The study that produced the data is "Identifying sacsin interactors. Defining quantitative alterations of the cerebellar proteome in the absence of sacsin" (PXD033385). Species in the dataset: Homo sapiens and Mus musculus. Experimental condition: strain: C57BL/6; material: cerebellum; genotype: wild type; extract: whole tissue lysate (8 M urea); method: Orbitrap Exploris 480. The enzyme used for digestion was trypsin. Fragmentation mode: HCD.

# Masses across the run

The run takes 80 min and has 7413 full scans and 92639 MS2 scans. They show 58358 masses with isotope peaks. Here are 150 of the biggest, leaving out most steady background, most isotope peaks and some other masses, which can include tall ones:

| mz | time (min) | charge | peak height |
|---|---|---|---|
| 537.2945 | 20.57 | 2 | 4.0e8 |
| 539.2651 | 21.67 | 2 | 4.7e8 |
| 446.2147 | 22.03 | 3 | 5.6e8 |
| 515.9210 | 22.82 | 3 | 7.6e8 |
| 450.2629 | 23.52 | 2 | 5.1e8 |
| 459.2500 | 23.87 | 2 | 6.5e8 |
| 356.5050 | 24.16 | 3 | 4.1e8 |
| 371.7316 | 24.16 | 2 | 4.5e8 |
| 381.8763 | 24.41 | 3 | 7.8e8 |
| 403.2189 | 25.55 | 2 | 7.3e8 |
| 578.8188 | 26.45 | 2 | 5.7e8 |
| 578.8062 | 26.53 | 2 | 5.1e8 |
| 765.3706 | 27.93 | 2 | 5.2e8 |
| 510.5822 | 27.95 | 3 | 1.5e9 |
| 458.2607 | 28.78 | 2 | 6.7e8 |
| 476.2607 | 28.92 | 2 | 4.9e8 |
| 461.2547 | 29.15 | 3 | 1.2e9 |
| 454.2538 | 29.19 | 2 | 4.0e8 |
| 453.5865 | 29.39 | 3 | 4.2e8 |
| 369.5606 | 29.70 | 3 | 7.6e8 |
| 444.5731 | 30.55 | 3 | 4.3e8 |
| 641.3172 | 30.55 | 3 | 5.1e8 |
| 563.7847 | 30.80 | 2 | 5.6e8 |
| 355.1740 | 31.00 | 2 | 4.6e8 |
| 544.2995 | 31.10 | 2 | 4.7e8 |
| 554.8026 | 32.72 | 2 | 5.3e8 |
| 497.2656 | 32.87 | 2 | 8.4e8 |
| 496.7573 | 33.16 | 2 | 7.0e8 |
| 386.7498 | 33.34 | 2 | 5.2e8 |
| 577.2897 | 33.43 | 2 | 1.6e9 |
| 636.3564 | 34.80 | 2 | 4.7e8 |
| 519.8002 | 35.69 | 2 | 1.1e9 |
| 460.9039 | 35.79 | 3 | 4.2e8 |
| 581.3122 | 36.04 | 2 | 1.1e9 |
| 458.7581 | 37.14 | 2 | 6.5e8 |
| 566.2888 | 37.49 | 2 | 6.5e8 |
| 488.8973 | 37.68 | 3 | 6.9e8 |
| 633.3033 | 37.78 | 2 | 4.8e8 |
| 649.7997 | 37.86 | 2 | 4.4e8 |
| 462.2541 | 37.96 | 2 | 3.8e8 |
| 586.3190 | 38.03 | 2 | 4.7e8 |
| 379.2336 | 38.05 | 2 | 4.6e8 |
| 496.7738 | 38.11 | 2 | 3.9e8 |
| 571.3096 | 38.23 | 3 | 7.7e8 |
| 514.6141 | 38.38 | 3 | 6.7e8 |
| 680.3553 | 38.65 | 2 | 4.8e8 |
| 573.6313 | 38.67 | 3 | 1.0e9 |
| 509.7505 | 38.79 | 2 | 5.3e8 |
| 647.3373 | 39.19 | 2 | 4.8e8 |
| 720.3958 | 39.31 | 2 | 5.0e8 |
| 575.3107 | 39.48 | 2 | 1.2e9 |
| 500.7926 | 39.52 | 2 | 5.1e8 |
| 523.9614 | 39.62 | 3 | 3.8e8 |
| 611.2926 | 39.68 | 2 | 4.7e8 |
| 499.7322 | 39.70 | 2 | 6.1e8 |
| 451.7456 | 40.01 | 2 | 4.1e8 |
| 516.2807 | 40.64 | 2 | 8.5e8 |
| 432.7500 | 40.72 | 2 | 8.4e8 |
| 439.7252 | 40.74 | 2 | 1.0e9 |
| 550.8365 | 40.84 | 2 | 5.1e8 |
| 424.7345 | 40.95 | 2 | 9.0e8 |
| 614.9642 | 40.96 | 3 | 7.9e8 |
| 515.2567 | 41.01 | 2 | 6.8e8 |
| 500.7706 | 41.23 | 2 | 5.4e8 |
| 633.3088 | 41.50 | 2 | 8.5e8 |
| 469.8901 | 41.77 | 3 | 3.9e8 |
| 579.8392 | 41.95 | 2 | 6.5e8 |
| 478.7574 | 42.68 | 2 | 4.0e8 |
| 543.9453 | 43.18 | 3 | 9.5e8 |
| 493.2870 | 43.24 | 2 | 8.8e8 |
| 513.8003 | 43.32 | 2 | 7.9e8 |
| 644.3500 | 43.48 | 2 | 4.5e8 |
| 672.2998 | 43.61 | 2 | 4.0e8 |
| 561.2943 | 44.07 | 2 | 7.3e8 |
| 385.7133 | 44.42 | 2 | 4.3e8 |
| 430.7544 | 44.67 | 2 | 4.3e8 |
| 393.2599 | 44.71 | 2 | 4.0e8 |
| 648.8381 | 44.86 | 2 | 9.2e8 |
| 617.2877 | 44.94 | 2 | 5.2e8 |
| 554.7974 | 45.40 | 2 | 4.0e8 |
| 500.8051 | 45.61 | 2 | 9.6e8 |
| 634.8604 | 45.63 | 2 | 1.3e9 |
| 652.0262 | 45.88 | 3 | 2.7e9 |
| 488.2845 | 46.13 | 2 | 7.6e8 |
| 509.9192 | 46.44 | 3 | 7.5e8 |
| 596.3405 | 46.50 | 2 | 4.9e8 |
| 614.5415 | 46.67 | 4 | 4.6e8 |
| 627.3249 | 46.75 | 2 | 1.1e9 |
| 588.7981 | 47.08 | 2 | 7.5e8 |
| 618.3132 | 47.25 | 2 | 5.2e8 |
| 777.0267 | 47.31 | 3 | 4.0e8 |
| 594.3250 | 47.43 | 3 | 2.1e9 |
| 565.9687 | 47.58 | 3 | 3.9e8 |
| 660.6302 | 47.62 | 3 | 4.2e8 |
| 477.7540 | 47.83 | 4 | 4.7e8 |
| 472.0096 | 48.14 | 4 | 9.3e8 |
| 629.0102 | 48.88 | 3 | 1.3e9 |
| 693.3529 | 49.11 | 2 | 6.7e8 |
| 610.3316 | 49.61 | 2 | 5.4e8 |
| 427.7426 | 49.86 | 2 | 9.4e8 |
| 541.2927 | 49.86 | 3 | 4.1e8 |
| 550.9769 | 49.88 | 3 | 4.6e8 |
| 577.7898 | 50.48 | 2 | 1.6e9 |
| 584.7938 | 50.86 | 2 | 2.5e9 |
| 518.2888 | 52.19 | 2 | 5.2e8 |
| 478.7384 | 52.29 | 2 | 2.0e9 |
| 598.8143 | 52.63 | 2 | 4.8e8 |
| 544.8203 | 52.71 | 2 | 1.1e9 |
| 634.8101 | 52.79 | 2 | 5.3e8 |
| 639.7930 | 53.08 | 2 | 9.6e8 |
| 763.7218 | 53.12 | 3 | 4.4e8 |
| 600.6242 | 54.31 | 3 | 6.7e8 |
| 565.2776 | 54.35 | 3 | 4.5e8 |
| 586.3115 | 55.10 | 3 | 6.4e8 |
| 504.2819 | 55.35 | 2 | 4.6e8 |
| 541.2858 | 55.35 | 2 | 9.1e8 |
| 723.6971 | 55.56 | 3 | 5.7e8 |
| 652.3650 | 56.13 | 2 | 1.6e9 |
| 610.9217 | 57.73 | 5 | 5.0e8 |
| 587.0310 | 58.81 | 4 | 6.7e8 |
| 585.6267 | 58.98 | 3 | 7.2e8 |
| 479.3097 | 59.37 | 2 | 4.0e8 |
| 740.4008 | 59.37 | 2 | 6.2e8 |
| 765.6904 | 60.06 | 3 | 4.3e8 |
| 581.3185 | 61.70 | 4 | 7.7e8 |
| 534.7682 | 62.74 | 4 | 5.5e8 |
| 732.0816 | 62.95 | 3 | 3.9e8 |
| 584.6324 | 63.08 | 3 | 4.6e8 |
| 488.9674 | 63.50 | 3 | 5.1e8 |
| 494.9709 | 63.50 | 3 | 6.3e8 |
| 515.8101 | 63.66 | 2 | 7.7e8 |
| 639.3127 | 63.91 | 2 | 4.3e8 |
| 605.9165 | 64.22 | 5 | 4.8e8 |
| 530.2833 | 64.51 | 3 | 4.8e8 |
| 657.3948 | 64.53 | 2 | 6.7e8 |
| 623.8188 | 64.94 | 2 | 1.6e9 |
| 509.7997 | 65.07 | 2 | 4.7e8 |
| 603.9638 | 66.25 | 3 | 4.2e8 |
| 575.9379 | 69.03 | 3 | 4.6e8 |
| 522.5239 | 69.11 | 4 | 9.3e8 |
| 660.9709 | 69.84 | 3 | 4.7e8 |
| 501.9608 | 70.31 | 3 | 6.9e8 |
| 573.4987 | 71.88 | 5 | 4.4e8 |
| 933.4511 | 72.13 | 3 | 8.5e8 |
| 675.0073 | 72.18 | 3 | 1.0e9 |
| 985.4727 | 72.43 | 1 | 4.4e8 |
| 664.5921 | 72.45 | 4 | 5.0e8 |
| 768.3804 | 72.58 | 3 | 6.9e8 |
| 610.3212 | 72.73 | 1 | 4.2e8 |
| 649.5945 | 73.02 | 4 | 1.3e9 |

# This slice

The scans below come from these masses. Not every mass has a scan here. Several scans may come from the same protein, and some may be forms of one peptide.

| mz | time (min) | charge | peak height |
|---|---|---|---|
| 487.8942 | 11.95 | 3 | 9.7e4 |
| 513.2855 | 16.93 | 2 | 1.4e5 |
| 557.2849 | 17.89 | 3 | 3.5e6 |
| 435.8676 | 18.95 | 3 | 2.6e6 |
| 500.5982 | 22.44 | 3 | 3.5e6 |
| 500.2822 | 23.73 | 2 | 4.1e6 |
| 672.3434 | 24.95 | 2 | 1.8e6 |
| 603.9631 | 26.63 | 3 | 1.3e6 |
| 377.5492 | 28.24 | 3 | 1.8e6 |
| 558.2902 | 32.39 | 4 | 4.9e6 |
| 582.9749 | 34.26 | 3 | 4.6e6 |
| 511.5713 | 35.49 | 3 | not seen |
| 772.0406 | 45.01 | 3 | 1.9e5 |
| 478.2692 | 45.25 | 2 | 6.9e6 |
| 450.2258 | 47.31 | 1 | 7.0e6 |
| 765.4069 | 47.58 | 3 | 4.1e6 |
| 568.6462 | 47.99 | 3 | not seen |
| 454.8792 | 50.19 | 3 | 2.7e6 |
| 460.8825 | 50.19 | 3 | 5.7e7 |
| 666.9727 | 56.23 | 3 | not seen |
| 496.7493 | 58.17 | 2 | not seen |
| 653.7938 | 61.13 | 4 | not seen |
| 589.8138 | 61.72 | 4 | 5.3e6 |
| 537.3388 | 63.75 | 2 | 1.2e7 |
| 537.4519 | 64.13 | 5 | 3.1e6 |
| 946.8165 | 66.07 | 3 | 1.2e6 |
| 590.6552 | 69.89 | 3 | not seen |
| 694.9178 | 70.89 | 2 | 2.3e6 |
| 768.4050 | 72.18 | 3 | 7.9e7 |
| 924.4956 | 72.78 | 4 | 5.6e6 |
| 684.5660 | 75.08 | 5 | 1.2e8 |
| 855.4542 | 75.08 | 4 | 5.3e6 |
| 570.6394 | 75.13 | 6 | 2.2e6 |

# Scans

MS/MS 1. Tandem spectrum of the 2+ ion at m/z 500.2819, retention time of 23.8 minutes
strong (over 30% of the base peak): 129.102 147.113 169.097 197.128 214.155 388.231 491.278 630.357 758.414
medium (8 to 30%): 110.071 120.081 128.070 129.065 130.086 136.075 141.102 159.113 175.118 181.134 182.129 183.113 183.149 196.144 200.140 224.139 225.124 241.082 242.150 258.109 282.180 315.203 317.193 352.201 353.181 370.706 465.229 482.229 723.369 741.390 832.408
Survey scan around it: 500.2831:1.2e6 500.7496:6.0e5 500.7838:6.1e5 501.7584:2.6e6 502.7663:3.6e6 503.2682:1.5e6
Fragment assignments: 175.118: y1 +R, 317.193: y3 +AA, 388.231: y4 +A, 630.357: y6 +EI, 758.414: y7 +Q, 242.150: b2 +QL, 741.390: y7-NH3, 370.706: y7-H2O 2+, 224.139: b2-H2O, 225.124: b2-NH3, 352.201: b3-H2O, 353.181: b3-NH3, 482.229: b4-NH3, 214.155: a2, 491.278: p-H2O 2+, 258.109: internal QE
Peptide: QLQEIAAAR (99%)

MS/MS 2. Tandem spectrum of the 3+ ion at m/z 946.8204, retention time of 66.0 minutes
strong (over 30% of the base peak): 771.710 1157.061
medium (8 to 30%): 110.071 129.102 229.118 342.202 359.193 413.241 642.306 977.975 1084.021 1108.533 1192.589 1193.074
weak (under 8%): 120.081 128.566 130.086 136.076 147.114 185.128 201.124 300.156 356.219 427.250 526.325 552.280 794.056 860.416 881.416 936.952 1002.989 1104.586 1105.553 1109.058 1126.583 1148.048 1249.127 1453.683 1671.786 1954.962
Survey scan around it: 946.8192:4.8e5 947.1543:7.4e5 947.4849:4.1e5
Fragment assignments: 147.114: y1 +K, 359.193: y3 +PD, 642.306: y6 +PGE, 860.416: y8 +AF, 881.416: y16 2+, 1002.989: y19 2+ +GSV, 1108.533: y21 2+ +PN, 1157.061: y22 2+ +P, 1192.589: y23 2+ +A, 1249.127: y24 2+ +L, 229.118: b2 +VE, 342.202: b3 +I, 526.325: b5 +LA, 129.102: y1-H2O, 130.086: y1-NH3, 1148.048: y22-H2O 2+, 201.124: a2, 185.128: internal LA, 356.219: internal EIL, 552.280: internal PPNGSV, 120.081: Imm-F
Peptide: VEILAPPNGSVPGDRITFDAFPGEPDK (90%)

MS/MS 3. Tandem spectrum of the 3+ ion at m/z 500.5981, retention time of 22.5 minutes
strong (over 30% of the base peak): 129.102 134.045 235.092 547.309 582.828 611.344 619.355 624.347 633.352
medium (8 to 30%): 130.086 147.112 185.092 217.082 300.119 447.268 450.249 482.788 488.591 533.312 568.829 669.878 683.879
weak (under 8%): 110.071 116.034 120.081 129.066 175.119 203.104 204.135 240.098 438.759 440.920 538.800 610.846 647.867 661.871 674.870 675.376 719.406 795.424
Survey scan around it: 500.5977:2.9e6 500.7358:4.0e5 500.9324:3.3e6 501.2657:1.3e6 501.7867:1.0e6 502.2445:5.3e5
Fragment assignments: 134.045: y1 +D, 235.092: y2 +T, 447.268: b8 2+, 482.788: b9 2+ +A, 547.309: b10 2+ +E, 582.828: b11 2+ +A, 633.352: b12 2+ +T, 683.879: b13 2+ +T, 116.034: y1-H2O, 217.082: y2-H2O, 438.759: b8-NH3 2+, 538.800: b10-NH3 2+, 624.347: b12-H2O 2+, 674.870: b13-H2O 2+, 185.092: internal TT-H2O, 203.104: internal TT, 675.376: b13-H2O 2+ M+1
Peptide: RLIRGPAEAEATTD (90%)

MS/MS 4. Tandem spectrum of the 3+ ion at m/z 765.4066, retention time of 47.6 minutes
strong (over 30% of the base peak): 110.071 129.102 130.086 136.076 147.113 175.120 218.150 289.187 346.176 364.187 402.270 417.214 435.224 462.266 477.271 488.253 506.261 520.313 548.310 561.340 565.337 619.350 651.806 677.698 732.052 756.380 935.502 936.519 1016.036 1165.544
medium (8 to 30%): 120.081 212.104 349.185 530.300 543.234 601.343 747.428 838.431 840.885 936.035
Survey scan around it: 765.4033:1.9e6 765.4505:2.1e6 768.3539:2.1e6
Fragment assignments: 147.113: y1 +K, 936.035: y17 2+, 1016.036: y18 2+ +C[Carbamidomethyl], 677.698: y18 3+, 732.052: y19 3+ +Y, 129.102: y1-H2O, 130.086: y1-NH3, 110.071: Imm-H, 136.076: Imm-Y
Peptide: VYC[Carbamidomethyl]IDHTYTTIRVPVAASVK with an M+1 precursor (60%)

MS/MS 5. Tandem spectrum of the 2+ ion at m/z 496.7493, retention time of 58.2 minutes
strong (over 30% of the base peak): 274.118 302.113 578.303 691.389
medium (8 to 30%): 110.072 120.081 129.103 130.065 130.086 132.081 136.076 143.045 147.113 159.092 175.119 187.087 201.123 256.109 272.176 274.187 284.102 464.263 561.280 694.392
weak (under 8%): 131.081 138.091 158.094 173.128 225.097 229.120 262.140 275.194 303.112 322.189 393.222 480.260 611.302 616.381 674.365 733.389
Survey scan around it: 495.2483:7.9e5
Fragment assignments: 175.119: y1 +R, 322.189: y2 +F, 393.222: y3 +A, 464.263: y4 +A, 578.303: y5 +N, 691.389: y6 +I, 302.113: b2 +DW, 158.094: y1-NH3, 561.280: y5-NH3, 674.365: y6-NH3, 284.102: b2-H2O, 274.118: a2, 120.081: Imm-F, 159.092: Imm-W
Peptide: DWINAAFR (99%)

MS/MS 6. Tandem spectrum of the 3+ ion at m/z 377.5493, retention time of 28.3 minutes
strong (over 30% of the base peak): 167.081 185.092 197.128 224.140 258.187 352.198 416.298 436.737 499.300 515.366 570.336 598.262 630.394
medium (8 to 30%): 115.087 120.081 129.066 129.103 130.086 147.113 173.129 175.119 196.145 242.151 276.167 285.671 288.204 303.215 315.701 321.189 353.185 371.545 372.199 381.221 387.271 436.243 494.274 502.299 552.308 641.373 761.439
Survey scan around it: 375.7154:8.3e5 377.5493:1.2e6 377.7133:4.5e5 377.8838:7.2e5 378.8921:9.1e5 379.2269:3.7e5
Fragment assignments: 147.113: y1 +K, 303.215: y2 +R, 416.298: y3 +I, 515.366: y4 +V, 258.187: y4 2+, 630.394: y5 +D, 315.701: y5 2+, 761.439: y6 +M, 381.221: y6 2+, 242.151: b2 +QL, 129.103: y1-H2O, 130.086: y1-NH3, 436.243: y7-H2O 2+, 436.737: y7-NH3 2+, 224.140: b2-H2O, 352.198: b3-H2O, 353.185: b3-NH3, 598.262: b5-H2O, 371.545: p-H2O 3+
Peptide: QLQMDVIRK (99%)

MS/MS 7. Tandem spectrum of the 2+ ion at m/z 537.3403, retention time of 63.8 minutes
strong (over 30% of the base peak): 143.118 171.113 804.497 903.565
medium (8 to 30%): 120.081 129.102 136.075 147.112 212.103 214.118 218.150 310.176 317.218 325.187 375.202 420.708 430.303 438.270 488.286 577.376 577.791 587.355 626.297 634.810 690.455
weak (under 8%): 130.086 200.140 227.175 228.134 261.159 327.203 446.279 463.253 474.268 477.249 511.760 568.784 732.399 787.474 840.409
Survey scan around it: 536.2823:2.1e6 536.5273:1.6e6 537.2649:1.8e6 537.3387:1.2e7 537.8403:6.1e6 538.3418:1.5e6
Fragment assignments: 147.112: y1 +K, 218.150: y2 +A, 317.218: y3 +V, 430.303: y4 +L, 577.376: y5 +F, 690.455: y6 +L, 804.497: y7 +N, 903.565: y8 +V, 171.113: b2 +AV, 129.102: y1-H2O, 130.086: y1-NH3, 200.140: y2-H2O, 787.474: y7-NH3, 143.118: a2, 214.118: internal VN, 228.134: internal NL, 261.159: internal LF, 327.203: internal VNL, 375.202: internal NLF, 474.268: internal VNLF, 488.286: internal NLFL, 120.081: Imm-F
Peptide: AVVNLFLVAK (70%); or AVVNIFLVAK (30%)
Further peaks fit a co-eluting peptide: PGGLLLGDEAPNFEANTTIGR/4 at m/z 536.28, with 212.103: b3, 325.187: b4, 438.270: b5, 732.399: y7

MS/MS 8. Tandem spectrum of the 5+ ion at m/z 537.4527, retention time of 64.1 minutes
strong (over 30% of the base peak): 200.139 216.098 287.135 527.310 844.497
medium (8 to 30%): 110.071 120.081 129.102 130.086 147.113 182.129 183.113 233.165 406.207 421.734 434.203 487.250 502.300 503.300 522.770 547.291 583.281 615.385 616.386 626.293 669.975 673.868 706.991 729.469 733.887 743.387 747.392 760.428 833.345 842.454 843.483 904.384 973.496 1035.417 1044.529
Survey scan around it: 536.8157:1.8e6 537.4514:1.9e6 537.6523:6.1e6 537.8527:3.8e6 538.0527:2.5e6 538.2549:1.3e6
Fragment assignments: 147.113: y1 +K, 743.387: y6, 842.454: y7 +V, 421.734: y7 2+, 973.496: y8 +M, 487.250: y8 2+, 1044.529: y9 +A, 522.770: y9 2+, 583.281: y15 3+, 626.293: y16 3+ +E, 669.975: y17 3+ +M, 216.098: b2 +SQ, 287.135: b3 +A, 434.203: b4 +F, 547.291: b5 +I, 129.102: y1-H2O, 130.086: y1-NH3, 406.207: a4, 110.071: Imm-H, 120.081: Imm-F
Peptide: SQAFIEMETREDAMAMVDHCLKK (99%)

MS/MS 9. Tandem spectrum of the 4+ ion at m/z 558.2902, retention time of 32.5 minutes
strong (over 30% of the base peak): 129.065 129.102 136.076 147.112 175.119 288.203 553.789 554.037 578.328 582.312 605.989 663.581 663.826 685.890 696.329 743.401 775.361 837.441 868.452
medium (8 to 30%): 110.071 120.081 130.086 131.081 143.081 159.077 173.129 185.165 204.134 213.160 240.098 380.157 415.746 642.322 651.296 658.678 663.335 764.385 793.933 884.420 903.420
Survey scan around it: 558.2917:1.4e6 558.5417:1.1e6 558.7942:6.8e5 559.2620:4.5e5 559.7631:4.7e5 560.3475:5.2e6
Fragment assignments: 175.119: y1 +R, 288.203: y2 +L, 415.746: y7 2+, 578.328: y10 2+ +PID, 685.890: y12 2+ +SK, 743.401: y13 2+ +D, 793.933: y14 2+ +T, 837.441: y15 2+ +S, 582.312: y16 3+ +A, 605.989: y17 3+ +A, 658.678: y19 3+ +SA, 240.098: b2-NH3, 553.789: p-H2O 4+, 554.037: p-NH3 4+, 131.081: internal SA-CO, 143.081: internal AA, 159.077: internal SA
Peptide: QQSAAASTDSKPIDASRLDLR (99%)

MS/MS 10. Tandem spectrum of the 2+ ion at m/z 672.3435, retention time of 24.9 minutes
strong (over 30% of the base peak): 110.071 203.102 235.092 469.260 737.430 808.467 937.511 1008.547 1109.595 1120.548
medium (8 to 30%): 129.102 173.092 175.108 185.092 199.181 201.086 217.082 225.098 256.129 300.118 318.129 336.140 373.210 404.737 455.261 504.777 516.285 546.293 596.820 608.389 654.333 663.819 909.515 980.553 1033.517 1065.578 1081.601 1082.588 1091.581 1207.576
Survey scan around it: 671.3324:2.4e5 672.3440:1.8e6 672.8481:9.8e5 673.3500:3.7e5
Compared with scan 3, the neutral mass is about 156.10 Da lighter. Shared peaks include that scan's y2. Shifted by that mass, divided by the ion's charge: scan 3's b9 2+ to 404.737 (b8 2+ here), b10 2+ to 469.260 (b9 2+ here), b11 2+ to 504.777 (b10 2+ here).
Fragment assignments: 235.092: y2 +TD, 336.140: y3 +T, 608.389: b6, 737.430: b7 +E, 808.467: b8 +A, 404.737: b8 2+, 937.511: b9 +E, 469.260: b9 2+, 1008.547: b10 +A, 504.777: b10 2+, 1109.595: b11 +T, 217.082: y2-H2O, 318.129: y3-H2O, 1091.581: b11-H2O, 546.293: b11-H2O 2+, 596.820: b12-H2O 2+, 199.181: a2, 909.515: a9, 980.553: a10, 1081.601: a11, 173.092: internal AT, 175.108: internal TT-CO, 185.092: internal TT-H2O, 201.086: internal AE, 203.102: internal TT
Peptide: LIRGPAEAEATTD (99%)

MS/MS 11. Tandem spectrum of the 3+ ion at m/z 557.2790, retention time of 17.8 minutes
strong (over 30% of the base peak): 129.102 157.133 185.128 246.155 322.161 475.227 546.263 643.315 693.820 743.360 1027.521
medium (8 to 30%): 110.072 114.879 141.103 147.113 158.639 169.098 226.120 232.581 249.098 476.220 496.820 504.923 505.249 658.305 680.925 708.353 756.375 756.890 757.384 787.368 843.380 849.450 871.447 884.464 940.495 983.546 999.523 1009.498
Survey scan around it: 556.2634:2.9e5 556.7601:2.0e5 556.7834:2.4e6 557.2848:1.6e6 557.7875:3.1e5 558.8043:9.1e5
Fragment assignments: 246.155: y2 +AR, 475.227: y5 +GGD, 546.263: y6 +A, 643.315: y7 +P, 322.161: y7 2+, 787.368: y9 +GS, 658.305: y13 2+, 693.820: y14 2+ +A, 743.360: y15 2+ +V, 185.128: b2 +AL, 940.495: b9, 1027.521: b10 +S, 1009.498: b10-H2O, 157.133: a2, 999.523: a10, 141.103: internal PA-CO, 169.098: internal PA, 226.120: internal PAG
Peptide: ALVARQEN[Deamidated]GSPAGGDAR (95%)

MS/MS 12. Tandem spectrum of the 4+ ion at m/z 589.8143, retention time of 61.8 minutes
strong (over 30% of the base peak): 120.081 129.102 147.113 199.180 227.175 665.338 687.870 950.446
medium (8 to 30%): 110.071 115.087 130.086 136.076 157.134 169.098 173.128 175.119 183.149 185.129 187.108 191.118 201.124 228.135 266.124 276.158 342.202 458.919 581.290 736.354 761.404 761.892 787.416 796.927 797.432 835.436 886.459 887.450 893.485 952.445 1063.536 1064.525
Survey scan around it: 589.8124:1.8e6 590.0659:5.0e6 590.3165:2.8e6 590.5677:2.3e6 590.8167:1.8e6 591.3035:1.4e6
Fragment assignments: 147.113: y1 +K, 276.158: y2 +E, 687.870: y12 2+, 458.919: y12 3+, 761.404: y13 2+ +F, 796.927: y14 2+ +A, 266.124: b2 +HQ, 665.338: b6, 835.436: b8 +VA, 129.102: y1-H2O, 130.086: y1-NH3, 228.135: internal GVA, 110.071: Imm-H, 120.081: Imm-F, 797.432: y14 2+ M+1
Peptide: HQTLQGVAFPISRDAFQALEK (90%)

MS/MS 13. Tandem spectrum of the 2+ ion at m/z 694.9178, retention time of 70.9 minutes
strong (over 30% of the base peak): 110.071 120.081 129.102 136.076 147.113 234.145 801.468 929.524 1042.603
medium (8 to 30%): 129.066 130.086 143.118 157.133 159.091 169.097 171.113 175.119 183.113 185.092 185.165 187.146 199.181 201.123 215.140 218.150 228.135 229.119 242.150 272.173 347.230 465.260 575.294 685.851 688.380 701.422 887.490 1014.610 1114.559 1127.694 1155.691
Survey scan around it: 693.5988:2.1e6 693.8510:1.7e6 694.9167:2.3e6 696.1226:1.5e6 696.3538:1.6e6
Fragment assignments: 147.113: y1 +K, 234.145: y2 +S, 347.230: y3 +I, 575.294: b5, 688.380: b6 +I, 801.468: b7 +I, 929.524: b8 +Q, 465.260: b8 2+, 1042.603: b9 +I, 1155.691: b10 +I, 129.102: y1-H2O, 130.086: y1-NH3, 1014.610: a9, 1127.694: a10, 183.113: internal IS-H2O, 201.123: internal IS, 229.119: internal DI, 242.150: internal IQ, 120.081: Imm-F
Peptide: FRVGDIIQIISK (99%)

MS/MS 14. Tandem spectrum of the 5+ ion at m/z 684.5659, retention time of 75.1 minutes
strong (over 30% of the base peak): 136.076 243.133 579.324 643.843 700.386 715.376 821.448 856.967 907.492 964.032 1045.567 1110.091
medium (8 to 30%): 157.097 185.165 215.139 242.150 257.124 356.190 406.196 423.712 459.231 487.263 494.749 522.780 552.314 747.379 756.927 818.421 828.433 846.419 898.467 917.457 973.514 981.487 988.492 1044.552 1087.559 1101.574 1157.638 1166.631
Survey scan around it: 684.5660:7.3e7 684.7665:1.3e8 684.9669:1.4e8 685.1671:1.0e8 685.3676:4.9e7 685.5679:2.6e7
Fragment assignments: 973.514: y9, 487.263: y9 2+, 1044.552: y10 +A, 522.780: y10 2+, 1157.638: y11 +L, 579.324: y11 2+, 643.843: y12 2+ +E, 700.386: y13 2+ +L, 756.927: y14 2+ +I, 821.448: y15 2+ +E, 856.967: y16 2+ +A, 907.492: y17 2+ +T, 964.032: y18 2+ +L, 1045.567: y19 2+ +Y, 1110.091: y20 2+ +E, 1166.631: y21 2+ +L, 157.097: b2 +VG, 356.190: b5 +AGA, 552.314: b7 +PV, 715.376: b8 +Y, 846.419: b9 +M, 917.457: b10 +A, 988.492: b11 +A, 1087.559: b12 +V, 1101.574: y20-NH3 2+, 818.421: a9, 215.139: internal LT, 242.150: internal AAV, 243.133: internal LE, 257.124: internal NAA, 406.196: internal LEY, 136.076: Imm-Y
Peptide: VGAGAPVYMAAVLEYLTAEILELAGNAARDNKK (99%)

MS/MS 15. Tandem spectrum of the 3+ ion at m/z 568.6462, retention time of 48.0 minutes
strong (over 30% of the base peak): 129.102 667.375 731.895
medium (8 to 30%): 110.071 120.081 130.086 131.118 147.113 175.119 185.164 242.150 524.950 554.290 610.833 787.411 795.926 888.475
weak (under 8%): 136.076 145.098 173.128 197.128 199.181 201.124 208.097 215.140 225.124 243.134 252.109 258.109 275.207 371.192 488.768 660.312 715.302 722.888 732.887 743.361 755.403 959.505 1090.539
Fragment assignments: 175.119: y1 +R, 488.768: y8 2+, 554.290: y9 2+ +M, 610.833: y10 2+ +I, 667.375: y11 2+ +L, 731.895: y12 2+ +E, 795.926: y13 2+ +Q, 242.150: b2 +LQ, 371.192: b3 +E, 888.475: y7-NH3, 959.505: y8-NH3, 1090.539: y9-NH3, 722.888: y12-H2O 2+, 787.411: y13-NH3 2+, 225.124: b2-NH3, 215.140: internal EL-CO, 243.134: internal EL, 258.109: internal QE, 136.076: Imm-Y
Peptide: LQELIMAPSRYNIR (99%)

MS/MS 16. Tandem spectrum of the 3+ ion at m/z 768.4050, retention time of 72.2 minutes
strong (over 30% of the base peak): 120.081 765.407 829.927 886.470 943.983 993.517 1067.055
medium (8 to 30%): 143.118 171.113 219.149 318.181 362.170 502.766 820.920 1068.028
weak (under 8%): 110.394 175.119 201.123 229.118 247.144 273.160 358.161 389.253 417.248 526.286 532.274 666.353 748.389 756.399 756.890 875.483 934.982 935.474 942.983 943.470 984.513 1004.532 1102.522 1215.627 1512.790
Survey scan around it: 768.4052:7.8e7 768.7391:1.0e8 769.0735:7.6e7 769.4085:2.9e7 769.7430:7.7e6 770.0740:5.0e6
Fragment assignments: 175.119: y1 +R, 875.483: y7, 1004.532: y8 +E, 502.766: y8 2+, 666.353: y11 2+ +VID, 765.407: y13 2+ +PT, 829.927: y14 2+ +E, 886.470: y15 2+ +L, 943.983: y16 2+ +D, 993.517: y17 2+ +V, 1067.055: y18 2+ +F, 171.113: b2 +AV, 318.181: b3 +F, 417.248: b4 +V, 532.274: b5 +D, 934.982: b17 2+, 1102.522: y9-NH3, 1512.790: y13-NH3, 756.890: y13-NH3 2+, 820.920: y14-H2O 2+, 935.474: y16-NH3 2+, 984.513: y17-H2O 2+, 143.118: a2, 389.253: a4, 201.123: internal TV, 219.149: internal VF-CO, 229.118: internal DL, 247.144: internal VF, 358.161: internal DLE, 362.170: internal FVD, 526.286: internal PTVID, 120.081: Imm-F
Peptide: AVFVDLEPTVIDEIRNGPYR (99%)

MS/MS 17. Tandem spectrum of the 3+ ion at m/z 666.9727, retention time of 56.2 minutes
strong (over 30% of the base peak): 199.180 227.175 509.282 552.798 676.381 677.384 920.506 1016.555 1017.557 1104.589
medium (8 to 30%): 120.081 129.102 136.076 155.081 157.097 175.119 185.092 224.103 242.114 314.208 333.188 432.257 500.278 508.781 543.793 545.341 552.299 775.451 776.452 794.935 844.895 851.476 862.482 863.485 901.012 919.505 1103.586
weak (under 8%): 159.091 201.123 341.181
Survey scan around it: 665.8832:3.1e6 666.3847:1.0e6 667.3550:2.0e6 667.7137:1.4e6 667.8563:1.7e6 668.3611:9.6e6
Fragment assignments: 175.119: y1 +R, 844.895: y14 2+, 120.081: Imm-F, 136.076: Imm-Y
Peptide: FYAEFESLMDPSRNHR (60%)
Further peaks fit a co-eluting peptide: LLSPGSVMLVSAR/2 at m/z 665.38, with 227.175: b2, 314.208: b3, 333.188: y3, 432.257: y4, 545.341: y5, 676.381: y6, 775.451: y7, 862.482: y8, 919.505: y9, 1016.555: y10, 1103.586: y11

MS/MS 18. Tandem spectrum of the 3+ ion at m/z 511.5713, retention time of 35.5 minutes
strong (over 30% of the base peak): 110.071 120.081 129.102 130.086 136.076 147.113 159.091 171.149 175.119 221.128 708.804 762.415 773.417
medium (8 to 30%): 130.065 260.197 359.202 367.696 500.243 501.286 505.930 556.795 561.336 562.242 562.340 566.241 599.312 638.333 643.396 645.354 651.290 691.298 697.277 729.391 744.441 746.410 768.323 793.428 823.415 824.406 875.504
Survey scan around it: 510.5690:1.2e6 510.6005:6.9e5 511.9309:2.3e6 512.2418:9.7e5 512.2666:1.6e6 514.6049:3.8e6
Fragment assignments: 147.113: y1 +K, 566.241: y4 +C[Carbamidomethyl]QM, 697.277: y5 +M, 768.323: y6 +A, 651.290: y10 2+, 708.804: y11 2+ +D, 500.243: b4, 599.312: b5 +V, 129.102: y1-H2O, 130.086: y1-NH3, 136.076: Imm-Y
Peptide: LDDRVYAMC[Carbamidomethyl]QMK with an M+3 precursor (99%)

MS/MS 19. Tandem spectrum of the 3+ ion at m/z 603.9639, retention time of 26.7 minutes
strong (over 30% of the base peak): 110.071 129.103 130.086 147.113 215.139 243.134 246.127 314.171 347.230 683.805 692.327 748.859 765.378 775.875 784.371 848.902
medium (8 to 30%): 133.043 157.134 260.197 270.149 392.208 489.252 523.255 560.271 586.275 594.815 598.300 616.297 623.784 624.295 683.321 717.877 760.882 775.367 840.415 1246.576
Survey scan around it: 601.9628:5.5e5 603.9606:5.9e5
Fragment assignments: 147.113: y1 +K, 260.197: y2 +L, 347.230: y3 +S, 765.378: y7, 1246.576: y11, 623.784: y11 2+, 692.327: y12 2+ +H, 748.859: y13 2+ +I, 784.371: y14 2+ +A, 848.902: y15 2+ +E, 243.134: b2 +LE, 314.171: b3 +A, 523.255: b9 2+, 616.297: b11 2+ +GE, 129.103: y1-H2O, 130.086: y1-NH3, 683.321: y12-H2O 2+, 683.805: y12-NH3 2+, 775.367: y14-H2O 2+, 775.875: y14-NH3 2+, 215.139: a2, 598.300: p-NH3 3+, 110.071: Imm-H
Peptide: LEAIHTDHQGEMTSLK (99%)

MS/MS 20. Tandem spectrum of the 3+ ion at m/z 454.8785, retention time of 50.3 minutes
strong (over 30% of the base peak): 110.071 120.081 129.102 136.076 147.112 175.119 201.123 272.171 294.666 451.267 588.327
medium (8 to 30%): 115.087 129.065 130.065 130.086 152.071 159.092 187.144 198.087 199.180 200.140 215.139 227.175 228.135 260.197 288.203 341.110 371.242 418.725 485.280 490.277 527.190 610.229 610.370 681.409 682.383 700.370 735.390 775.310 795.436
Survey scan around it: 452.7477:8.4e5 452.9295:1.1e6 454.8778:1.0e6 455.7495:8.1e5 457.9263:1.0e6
Fragment assignments: 175.119: y1 +R, 288.203: y2 +L, 451.267: y3 +Y, 588.327: y4 +H, 294.666: y4 2+, 735.390: y5 +F, 418.725: y6 2+ +T, 341.110: b3 +QD[Dehydrated]D, 527.190: b4 +W, 775.310: b6 +TF, 610.229: b5-H2O, 198.087: a2, 110.071: Imm-H, 120.081: Imm-F, 136.076: Imm-Y, 159.092: Imm-W
Peptide: QD[Dehydrated]DWTFHYLR (35%); or QDD[Dehydrated]WTFHYLR (35%); or QDDWT[Dehydrated]FHYLR (15%)

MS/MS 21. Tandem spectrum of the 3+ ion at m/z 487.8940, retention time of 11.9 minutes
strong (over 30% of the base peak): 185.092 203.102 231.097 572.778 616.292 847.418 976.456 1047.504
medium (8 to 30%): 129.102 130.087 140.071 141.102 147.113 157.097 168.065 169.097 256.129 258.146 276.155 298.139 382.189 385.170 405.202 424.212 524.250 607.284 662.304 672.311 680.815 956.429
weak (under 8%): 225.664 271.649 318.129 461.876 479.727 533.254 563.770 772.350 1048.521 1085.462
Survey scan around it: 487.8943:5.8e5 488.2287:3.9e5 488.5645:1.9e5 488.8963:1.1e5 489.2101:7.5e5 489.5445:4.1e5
Fragment assignments: 147.113: y1 +K, 276.155: y2 +E, 405.202: y3 +E, 203.102: y3 2+, 533.254: y4 +Q, 662.304: y5 +E, 847.418: y7 +GK, 424.212: y7 2+, 976.456: y8 +E, 1047.504: y9 +A, 524.250: y9 2+, 572.778: y10 2+ +P, 382.189: y10 3+, 616.292: y11 2+ +S, 680.815: y12 2+ +E, 231.097: b2 +TE, 318.129: b3 +S, 129.102: y1-H2O, 130.087: y1-NH3, 258.146: y2-H2O, 479.727: y8-H2O 2+, 563.770: y10-H2O 2+, 607.284: y11-H2O 2+, 672.311: y12-NH3 2+, 141.102: internal PA-CO, 157.097: internal SP-CO, 169.097: internal PA, 185.092: internal SP, 256.129: internal SPA, 298.139: internal PAE, 385.170: internal ESPA
Peptide: TESPAEGKEQEEK (99%)

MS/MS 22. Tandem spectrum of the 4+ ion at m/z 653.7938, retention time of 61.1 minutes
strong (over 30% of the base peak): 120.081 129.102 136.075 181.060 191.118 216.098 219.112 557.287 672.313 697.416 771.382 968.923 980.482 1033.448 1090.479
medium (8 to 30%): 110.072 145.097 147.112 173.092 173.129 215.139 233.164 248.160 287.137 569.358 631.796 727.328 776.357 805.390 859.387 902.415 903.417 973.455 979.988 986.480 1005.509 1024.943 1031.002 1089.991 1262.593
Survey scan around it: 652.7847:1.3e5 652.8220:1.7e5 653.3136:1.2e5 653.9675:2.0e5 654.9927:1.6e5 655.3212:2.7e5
Compared with scan 8, the neutral mass is about 71.08 Da lighter. Recurring here: scan 8's b2, b3 and y1. Shifted by that mass: scan 8's y6 to 672.313 (y5 here), y7 to 771.382 (y6 here), y8 to 902.415 (y7 here), y9 to 973.455 (y8 here).
Fragment assignments: 147.112: y1 +K, 557.287: y4 +HC[Carbamidomethyl]L, 672.313: y5 +D, 771.382: y6 +V, 902.415: y7 +M, 973.455: y8 +A, 903.417: y15 2+, 968.923: y16 2+ +M, 1033.448: y17 2+ +E, 1089.991: y18 2+ +I, 216.098: b2 +SQ, 287.137: b3 +A, 129.102: y1-H2O, 1024.943: y17-NH3 2+, 191.118: internal AF-CO, 219.112: internal AF, 110.072: Imm-H, 120.081: Imm-F
Peptide: SQAFIEMETREDAMAMVDHC[Carbamidomethyl]LK (99%)

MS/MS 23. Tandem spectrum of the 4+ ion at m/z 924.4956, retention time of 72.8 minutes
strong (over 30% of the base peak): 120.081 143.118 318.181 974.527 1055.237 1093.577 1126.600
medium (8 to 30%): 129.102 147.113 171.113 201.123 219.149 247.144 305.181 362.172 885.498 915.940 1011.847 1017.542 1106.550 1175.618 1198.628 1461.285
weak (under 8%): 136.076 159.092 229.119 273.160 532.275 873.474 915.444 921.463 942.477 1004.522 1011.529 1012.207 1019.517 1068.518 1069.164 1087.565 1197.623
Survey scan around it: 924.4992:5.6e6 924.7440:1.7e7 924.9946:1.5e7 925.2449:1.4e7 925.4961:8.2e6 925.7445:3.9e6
Relative to scan 16, this peptide measures about 1391.76 Da heavier. The peaks in common include scan 16's b2, b3 and b5. Shifted by that mass, divided by the ion's charge: that scan's y13 2+ to 1461.285 (y25 2+ here).
Fragment assignments: 147.113: y1 +K, 305.181: y3 +TG, 885.498: y8, 1461.285: y25 2+, 974.527: y25 3+, 1017.542: y26 3+ +E, 1055.237: y27 3+ +L, 1093.577: y28 3+ +D, 1126.600: y29 3+ +V, 1175.618: y30 3+ +F, 171.113: b2 +AV, 318.181: b3 +F, 532.275: b5 +VD, 129.102: y1-H2O, 201.123: y4-NH3 2+, 143.118: a2, 219.149: internal VF-CO, 229.119: internal DL, 247.144: internal VF, 362.172: internal FVD, 120.081: Imm-F, 136.076: Imm-Y
Peptide: AVFVDLEPTVIDEIRNGPYRQLFHPEQLITGK (90%)

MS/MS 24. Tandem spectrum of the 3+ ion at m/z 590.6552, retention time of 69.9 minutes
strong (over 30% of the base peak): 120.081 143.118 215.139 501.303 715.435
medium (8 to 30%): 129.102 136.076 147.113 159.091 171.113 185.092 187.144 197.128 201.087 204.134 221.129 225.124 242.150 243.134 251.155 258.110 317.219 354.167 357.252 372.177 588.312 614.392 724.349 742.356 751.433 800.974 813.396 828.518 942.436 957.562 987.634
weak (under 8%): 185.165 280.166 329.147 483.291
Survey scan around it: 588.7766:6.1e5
Fragment assignments: 147.113: y1 +K, 204.134: y2 +G, 317.219: y3 +L, 501.303: y5 +PS, 251.155: y5 2+, 614.392: y6 +L, 715.435: y7 +T, 828.518: y8 +L, 957.562: y9 +E, 243.134: b2 +EL, 372.177: b3 +E, 742.356: b6 +LQE, 813.396: b7 +A, 942.436: b8 +E, 129.102: y1-H2O, 483.291: y5-H2O, 242.150: y5-H2O 2+, 225.124: b2-H2O, 354.167: b3-H2O, 724.349: b6-H2O, 215.139: a2, 143.118: internal LG-CO, 171.113: internal LG, 185.092: internal PS, 201.087: internal EA, 258.110: internal QE, 329.147: internal QEA
Peptide: ELELQEAELTLPSLGK (99%)

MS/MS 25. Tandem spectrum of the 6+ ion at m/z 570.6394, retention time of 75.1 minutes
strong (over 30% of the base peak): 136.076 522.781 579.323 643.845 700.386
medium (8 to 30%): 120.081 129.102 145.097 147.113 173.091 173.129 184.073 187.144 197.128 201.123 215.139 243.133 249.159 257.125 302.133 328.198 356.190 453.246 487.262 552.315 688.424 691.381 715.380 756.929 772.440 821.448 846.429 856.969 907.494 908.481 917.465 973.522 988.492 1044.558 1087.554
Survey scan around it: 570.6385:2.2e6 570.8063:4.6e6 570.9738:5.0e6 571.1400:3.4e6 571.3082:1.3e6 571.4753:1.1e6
The same neutral mass as scan 14, in a different charge state and at about the same time. Shared peaks include that scan's y10 2+, y11 2+, y12 2+, y13 2+, y14 2+, y15 2+, y16 2+ and y17 2+.
Fragment assignments: 147.113: y1 +K, 973.522: y9, 487.262: y9 2+, 1044.558: y10 +A, 522.781: y10 2+, 579.323: y11 2+ +L, 643.845: y12 2+ +E, 700.386: y13 2+ +L, 756.929: y14 2+ +I, 821.448: y15 2+ +E, 856.969: y16 2+ +A, 907.494: y17 2+ +T, 356.190: b5, 453.246: b6 +P, 552.315: b7 +V, 715.380: b8 +Y, 917.465: b10 +MA, 988.492: b11 +A, 1087.554: b12 +V, 691.381: y13-H2O 2+, 129.102: a2, 328.198: a5, 145.097: internal TA-CO, 173.091: internal TA, 187.144: internal LT-CO, 197.128: internal PV, 215.139: internal LT, 243.133: internal LE, 257.125: internal NAA, 302.133: internal TAE, 136.076: Imm-Y
Peptide: VGAGAPVYMAAVLEYLTAEILELAGNAARDNKK (99%)

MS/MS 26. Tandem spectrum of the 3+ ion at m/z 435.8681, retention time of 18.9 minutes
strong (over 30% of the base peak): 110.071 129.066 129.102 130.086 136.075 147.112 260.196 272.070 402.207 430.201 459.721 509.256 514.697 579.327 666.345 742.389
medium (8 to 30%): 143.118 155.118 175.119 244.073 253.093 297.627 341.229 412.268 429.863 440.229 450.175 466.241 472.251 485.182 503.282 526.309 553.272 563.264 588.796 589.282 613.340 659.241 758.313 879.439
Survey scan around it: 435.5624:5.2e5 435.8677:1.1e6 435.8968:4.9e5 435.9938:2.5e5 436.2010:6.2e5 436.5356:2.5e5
Fragment assignments: 147.112: y1 +K, 260.196: y2 +I, 503.282: y4 +NE, 666.345: y5 +Y, 402.207: y6 2+ +H, 459.721: y7 2+ +D, 509.256: y8 2+ +V, 129.102: y1-H2O, 130.086: y1-NH3, 272.070: b2-NH3, 485.182: b4-H2O, 450.175: b7-H2O 2+, 514.697: b8-H2O 2+, 429.863: p-H2O 3+, 430.201: p-NH3 3+, 253.093: internal DH, 110.071: Imm-H, 136.075: Imm-Y
Peptide: QC[Carbamidomethyl]VDHYNEIK (99%)

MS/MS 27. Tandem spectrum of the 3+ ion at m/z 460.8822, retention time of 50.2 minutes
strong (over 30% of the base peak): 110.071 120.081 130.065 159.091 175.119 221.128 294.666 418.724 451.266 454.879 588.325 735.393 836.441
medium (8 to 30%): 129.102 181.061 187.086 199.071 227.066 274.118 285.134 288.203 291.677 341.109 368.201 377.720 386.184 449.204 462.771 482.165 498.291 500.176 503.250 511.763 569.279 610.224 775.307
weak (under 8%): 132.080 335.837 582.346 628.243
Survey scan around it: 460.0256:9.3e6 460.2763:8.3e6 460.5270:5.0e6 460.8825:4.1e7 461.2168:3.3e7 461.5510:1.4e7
Fragment assignments: 175.119: y1 +R, 288.203: y2 +L, 451.266: y3 +Y, 588.325: y4 +H, 294.666: y4 2+, 735.393: y5 +F, 368.201: y5 2+, 836.441: y6 +T, 418.724: y6 2+, 511.763: y7 2+ +W, 569.279: y8 2+ +D, 503.250: y7-NH3 2+, 227.066: b2-NH3, 341.109: b3-H2O, 775.307: b6-H2O, 454.879: p-H2O 3+, 285.134: internal FH, 386.184: internal TFH, 110.071: Imm-H, 120.081: Imm-F, 159.091: Imm-W
Peptide: QDDWTFHYLR (99%)

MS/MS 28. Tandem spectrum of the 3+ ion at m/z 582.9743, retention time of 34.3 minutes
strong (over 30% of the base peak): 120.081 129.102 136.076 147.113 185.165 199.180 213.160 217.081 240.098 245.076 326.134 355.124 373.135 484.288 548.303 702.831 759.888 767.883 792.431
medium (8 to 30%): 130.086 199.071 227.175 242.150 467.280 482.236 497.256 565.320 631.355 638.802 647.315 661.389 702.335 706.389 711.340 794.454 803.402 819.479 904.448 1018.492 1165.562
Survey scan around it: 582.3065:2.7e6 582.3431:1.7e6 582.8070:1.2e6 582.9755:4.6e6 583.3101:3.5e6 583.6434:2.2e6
Fragment assignments: 147.113: y1 +K, 631.355: y5, 803.402: y7 +GD, 904.448: y8 +T, 1018.492: y9 +N, 1165.562: y10 +F, 647.315: y11 2+ +Q, 711.340: y12 2+ +Q, 767.883: y13 2+ +L, 213.160: b2 +VL, 129.102: y1-H2O, 130.086: y1-NH3, 638.802: y11-NH3 2+, 702.335: y12-H2O 2+, 702.831: y12-NH3 2+, 185.165: a2, 120.081: Imm-F
Peptide: VLLQQFNTGDERAQK (99%)

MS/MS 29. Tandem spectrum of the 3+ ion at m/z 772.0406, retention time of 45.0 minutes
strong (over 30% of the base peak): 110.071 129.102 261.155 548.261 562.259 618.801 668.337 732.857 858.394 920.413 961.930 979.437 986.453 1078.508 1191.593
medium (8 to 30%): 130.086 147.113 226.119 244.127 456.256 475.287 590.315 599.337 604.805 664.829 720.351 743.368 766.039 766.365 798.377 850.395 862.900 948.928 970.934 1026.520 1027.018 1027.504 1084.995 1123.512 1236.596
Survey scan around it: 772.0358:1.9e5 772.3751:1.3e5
Fragment assignments: 147.113: y1 +K, 261.155: y2 +N, 475.287: y4 +TL, 590.315: y5 +D, 850.395: y7 +ME, 979.437: y8 +E, 1078.508: y9 +V, 1191.593: y10 +L, 664.829: y11 2+ +H, 456.256: b4, 743.368: b7 +SAE, 858.394: b8 +D, 986.453: b9 +Q, 1123.512: b10 +H, 562.259: b10 2+, 1236.596: b11 +L, 618.801: b11 2+, 668.337: b12 2+ +V, 732.857: b13 2+ +E, 798.377: b14 2+ +M, 862.900: b15 2+ +E, 920.413: b16 2+ +D, 970.934: b17 2+ +T, 129.102: y1-H2O, 130.086: y1-NH3, 244.127: y2-NH3, 720.351: y12-NH3 2+, 961.930: b17-H2O 2+, 766.039: p-H2O 3+, 766.365: p-NH3 3+, 110.071: Imm-H
Peptide: ARLDSAEDQHLVEMEDTLNK (99%)

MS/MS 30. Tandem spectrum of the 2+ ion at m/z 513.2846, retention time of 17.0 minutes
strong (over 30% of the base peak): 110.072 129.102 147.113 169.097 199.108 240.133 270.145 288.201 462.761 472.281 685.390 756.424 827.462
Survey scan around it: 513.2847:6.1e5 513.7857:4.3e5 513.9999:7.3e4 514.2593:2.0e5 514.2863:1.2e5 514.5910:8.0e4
Fragment assignments: 147.113: y1 +K, 472.281: y4 +PVE, 685.390: y7 +AAA, 756.424: y8 +A, 827.462: y9 +A, 462.761: y10 2+ +P, 199.108: b2 +TP, 270.145: b3 +A, 129.102: y1-H2O, 169.097: internal PA, 240.133: internal PAA
Peptide: TPAAAAAPVEK (99%)

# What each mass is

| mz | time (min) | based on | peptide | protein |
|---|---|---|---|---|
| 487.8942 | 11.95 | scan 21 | TESPAEGKEQEEK | Matr3 |
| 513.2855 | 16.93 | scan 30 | TPAAAAAPVEK | Clip1 |
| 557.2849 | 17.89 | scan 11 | ALVARQEN[Deamidated]GSPAGGDAR | Lpgat1 |
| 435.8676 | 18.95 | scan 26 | QC[Carbamidomethyl]VDHYNEIK | Ndufa10 |
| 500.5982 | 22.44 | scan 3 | RLIRGPAEAEATTD | Twf1 |
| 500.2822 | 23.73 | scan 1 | QLQEIAAAR | Gak |
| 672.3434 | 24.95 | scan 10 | LIRGPAEAEATTD | Twf1 |
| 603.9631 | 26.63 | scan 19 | LEAIHTDHQGEMTSLK | Clip1 |
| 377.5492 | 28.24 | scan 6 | QLQMDVIRK | Twf1 |
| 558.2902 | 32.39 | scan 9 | QQSAAASTDSKPIDASRLDLR | Aimp1 |
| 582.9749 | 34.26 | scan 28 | VLLQQFNTGDERAQK | Rapgef4 |
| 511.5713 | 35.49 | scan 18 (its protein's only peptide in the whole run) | LDDRVYAMC[Carbamidomethyl]QMK with an M+3 precursor | Sec24b (rests on one peptide) |
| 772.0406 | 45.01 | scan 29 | ARLDSAEDQHLVEMEDTLNK | Clip1 |
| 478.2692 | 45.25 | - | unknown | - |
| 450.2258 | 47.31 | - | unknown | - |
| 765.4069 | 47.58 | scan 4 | VYC[Carbamidomethyl]IDHTYTTIRVPVAASVK with an M+1 precursor (uncertain) | Rapgef4, if the peptide is right |
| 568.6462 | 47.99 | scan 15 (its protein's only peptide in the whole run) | LQELIMAPSRYNIR | Grik3 (rests on one peptide) |
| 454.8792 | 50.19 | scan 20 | QD[Dehydrated]DWTFHYLR (site uncertain) | Ndufa10 |
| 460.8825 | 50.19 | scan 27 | QDDWTFHYLR | Ndufa10 |
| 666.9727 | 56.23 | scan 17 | FYAEFESLMDPSRNHR (uncertain) | Rapgef4, if the peptide is right |
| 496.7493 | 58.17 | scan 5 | DWINAAFR | Cog7 |
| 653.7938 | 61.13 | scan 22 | SQAFIEMETREDAMAMVDHC[Carbamidomethyl]LK | Matr3 |
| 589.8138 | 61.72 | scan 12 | HQTLQGVAFPISRDAFQALEK | Twf1 |
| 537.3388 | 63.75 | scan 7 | AVVNLFLVAK (I or L uncertain) | Slc32a1 |
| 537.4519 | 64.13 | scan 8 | SQAFIEMETREDAMAMVDHCLKK | Matr3 |
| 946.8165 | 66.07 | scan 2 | VEILAPPNGSVPGDRITFDAFPGEPDK | Aimp1 |
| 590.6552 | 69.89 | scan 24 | ELELQEAELTLPSLGK | Slc1a6 |
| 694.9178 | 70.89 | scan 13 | FRVGDIIQIISK | Cask |
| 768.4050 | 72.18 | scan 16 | AVFVDLEPTVIDEIRNGPYR | Tuba4a |
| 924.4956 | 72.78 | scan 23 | AVFVDLEPTVIDEIRNGPYRQLFHPEQLITGK | Tuba4a |
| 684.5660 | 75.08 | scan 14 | VGAGAPVYMAAVLEYLTAEILELAGNAARDNKK | Hist2h2aa1 (or a close relative) |
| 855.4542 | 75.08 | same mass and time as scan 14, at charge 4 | VGAGAPVYMAAVLEYLTAEILELAGNAARDNKK | Hist2h2aa1 (or a close relative) |
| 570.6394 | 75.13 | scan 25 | VGAGAPVYMAAVLEYLTAEILELAGNAARDNKK | Hist2h2aa1 (or a close relative) |

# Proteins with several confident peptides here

- Scans 2 and 9: 2 peptides of Aminoacyl tRNA synthase complex-interacting multifunctional protein 1 (Aimp1, P31230). These scans cover residues 136-156 and 234-260 of its 310 residues.
- Scans 3, 6, 10 and 12: 4 peptides of Twinfilin-1 (Twf1, Q91YR1). These scans cover residues 172-192, 286-294 and 337-350 of its 350 residues.
- Scans 8, 21 and 22: 3 peptides of Matrin-3 (Matr3, Q8K310). These scans cover residues 533-555 and 617-629 of its 846 residues.
- Scans 16 and 23: 2 peptides of Tubulin alpha-4A chain (Tuba4a, P68368). These scans cover residues 65-96 of its 448 residues.
- Scans 19, 29 and 30: 3 peptides of CAP-Gly domain-containing linker protein 1 (Clip1, Q922J3). These scans cover residues 25-35, 512-527 and 668-687 of its 1391 residues.
- Scans 20, 26 and 27: 2 peptides of NADH dehydrogenase [ubiquinone] 1 alpha subcomplex subunit 10, mitochondrial (Ndufa10, Q99LC3). These scans cover residues 182-191 and 286-295 of its 355 residues.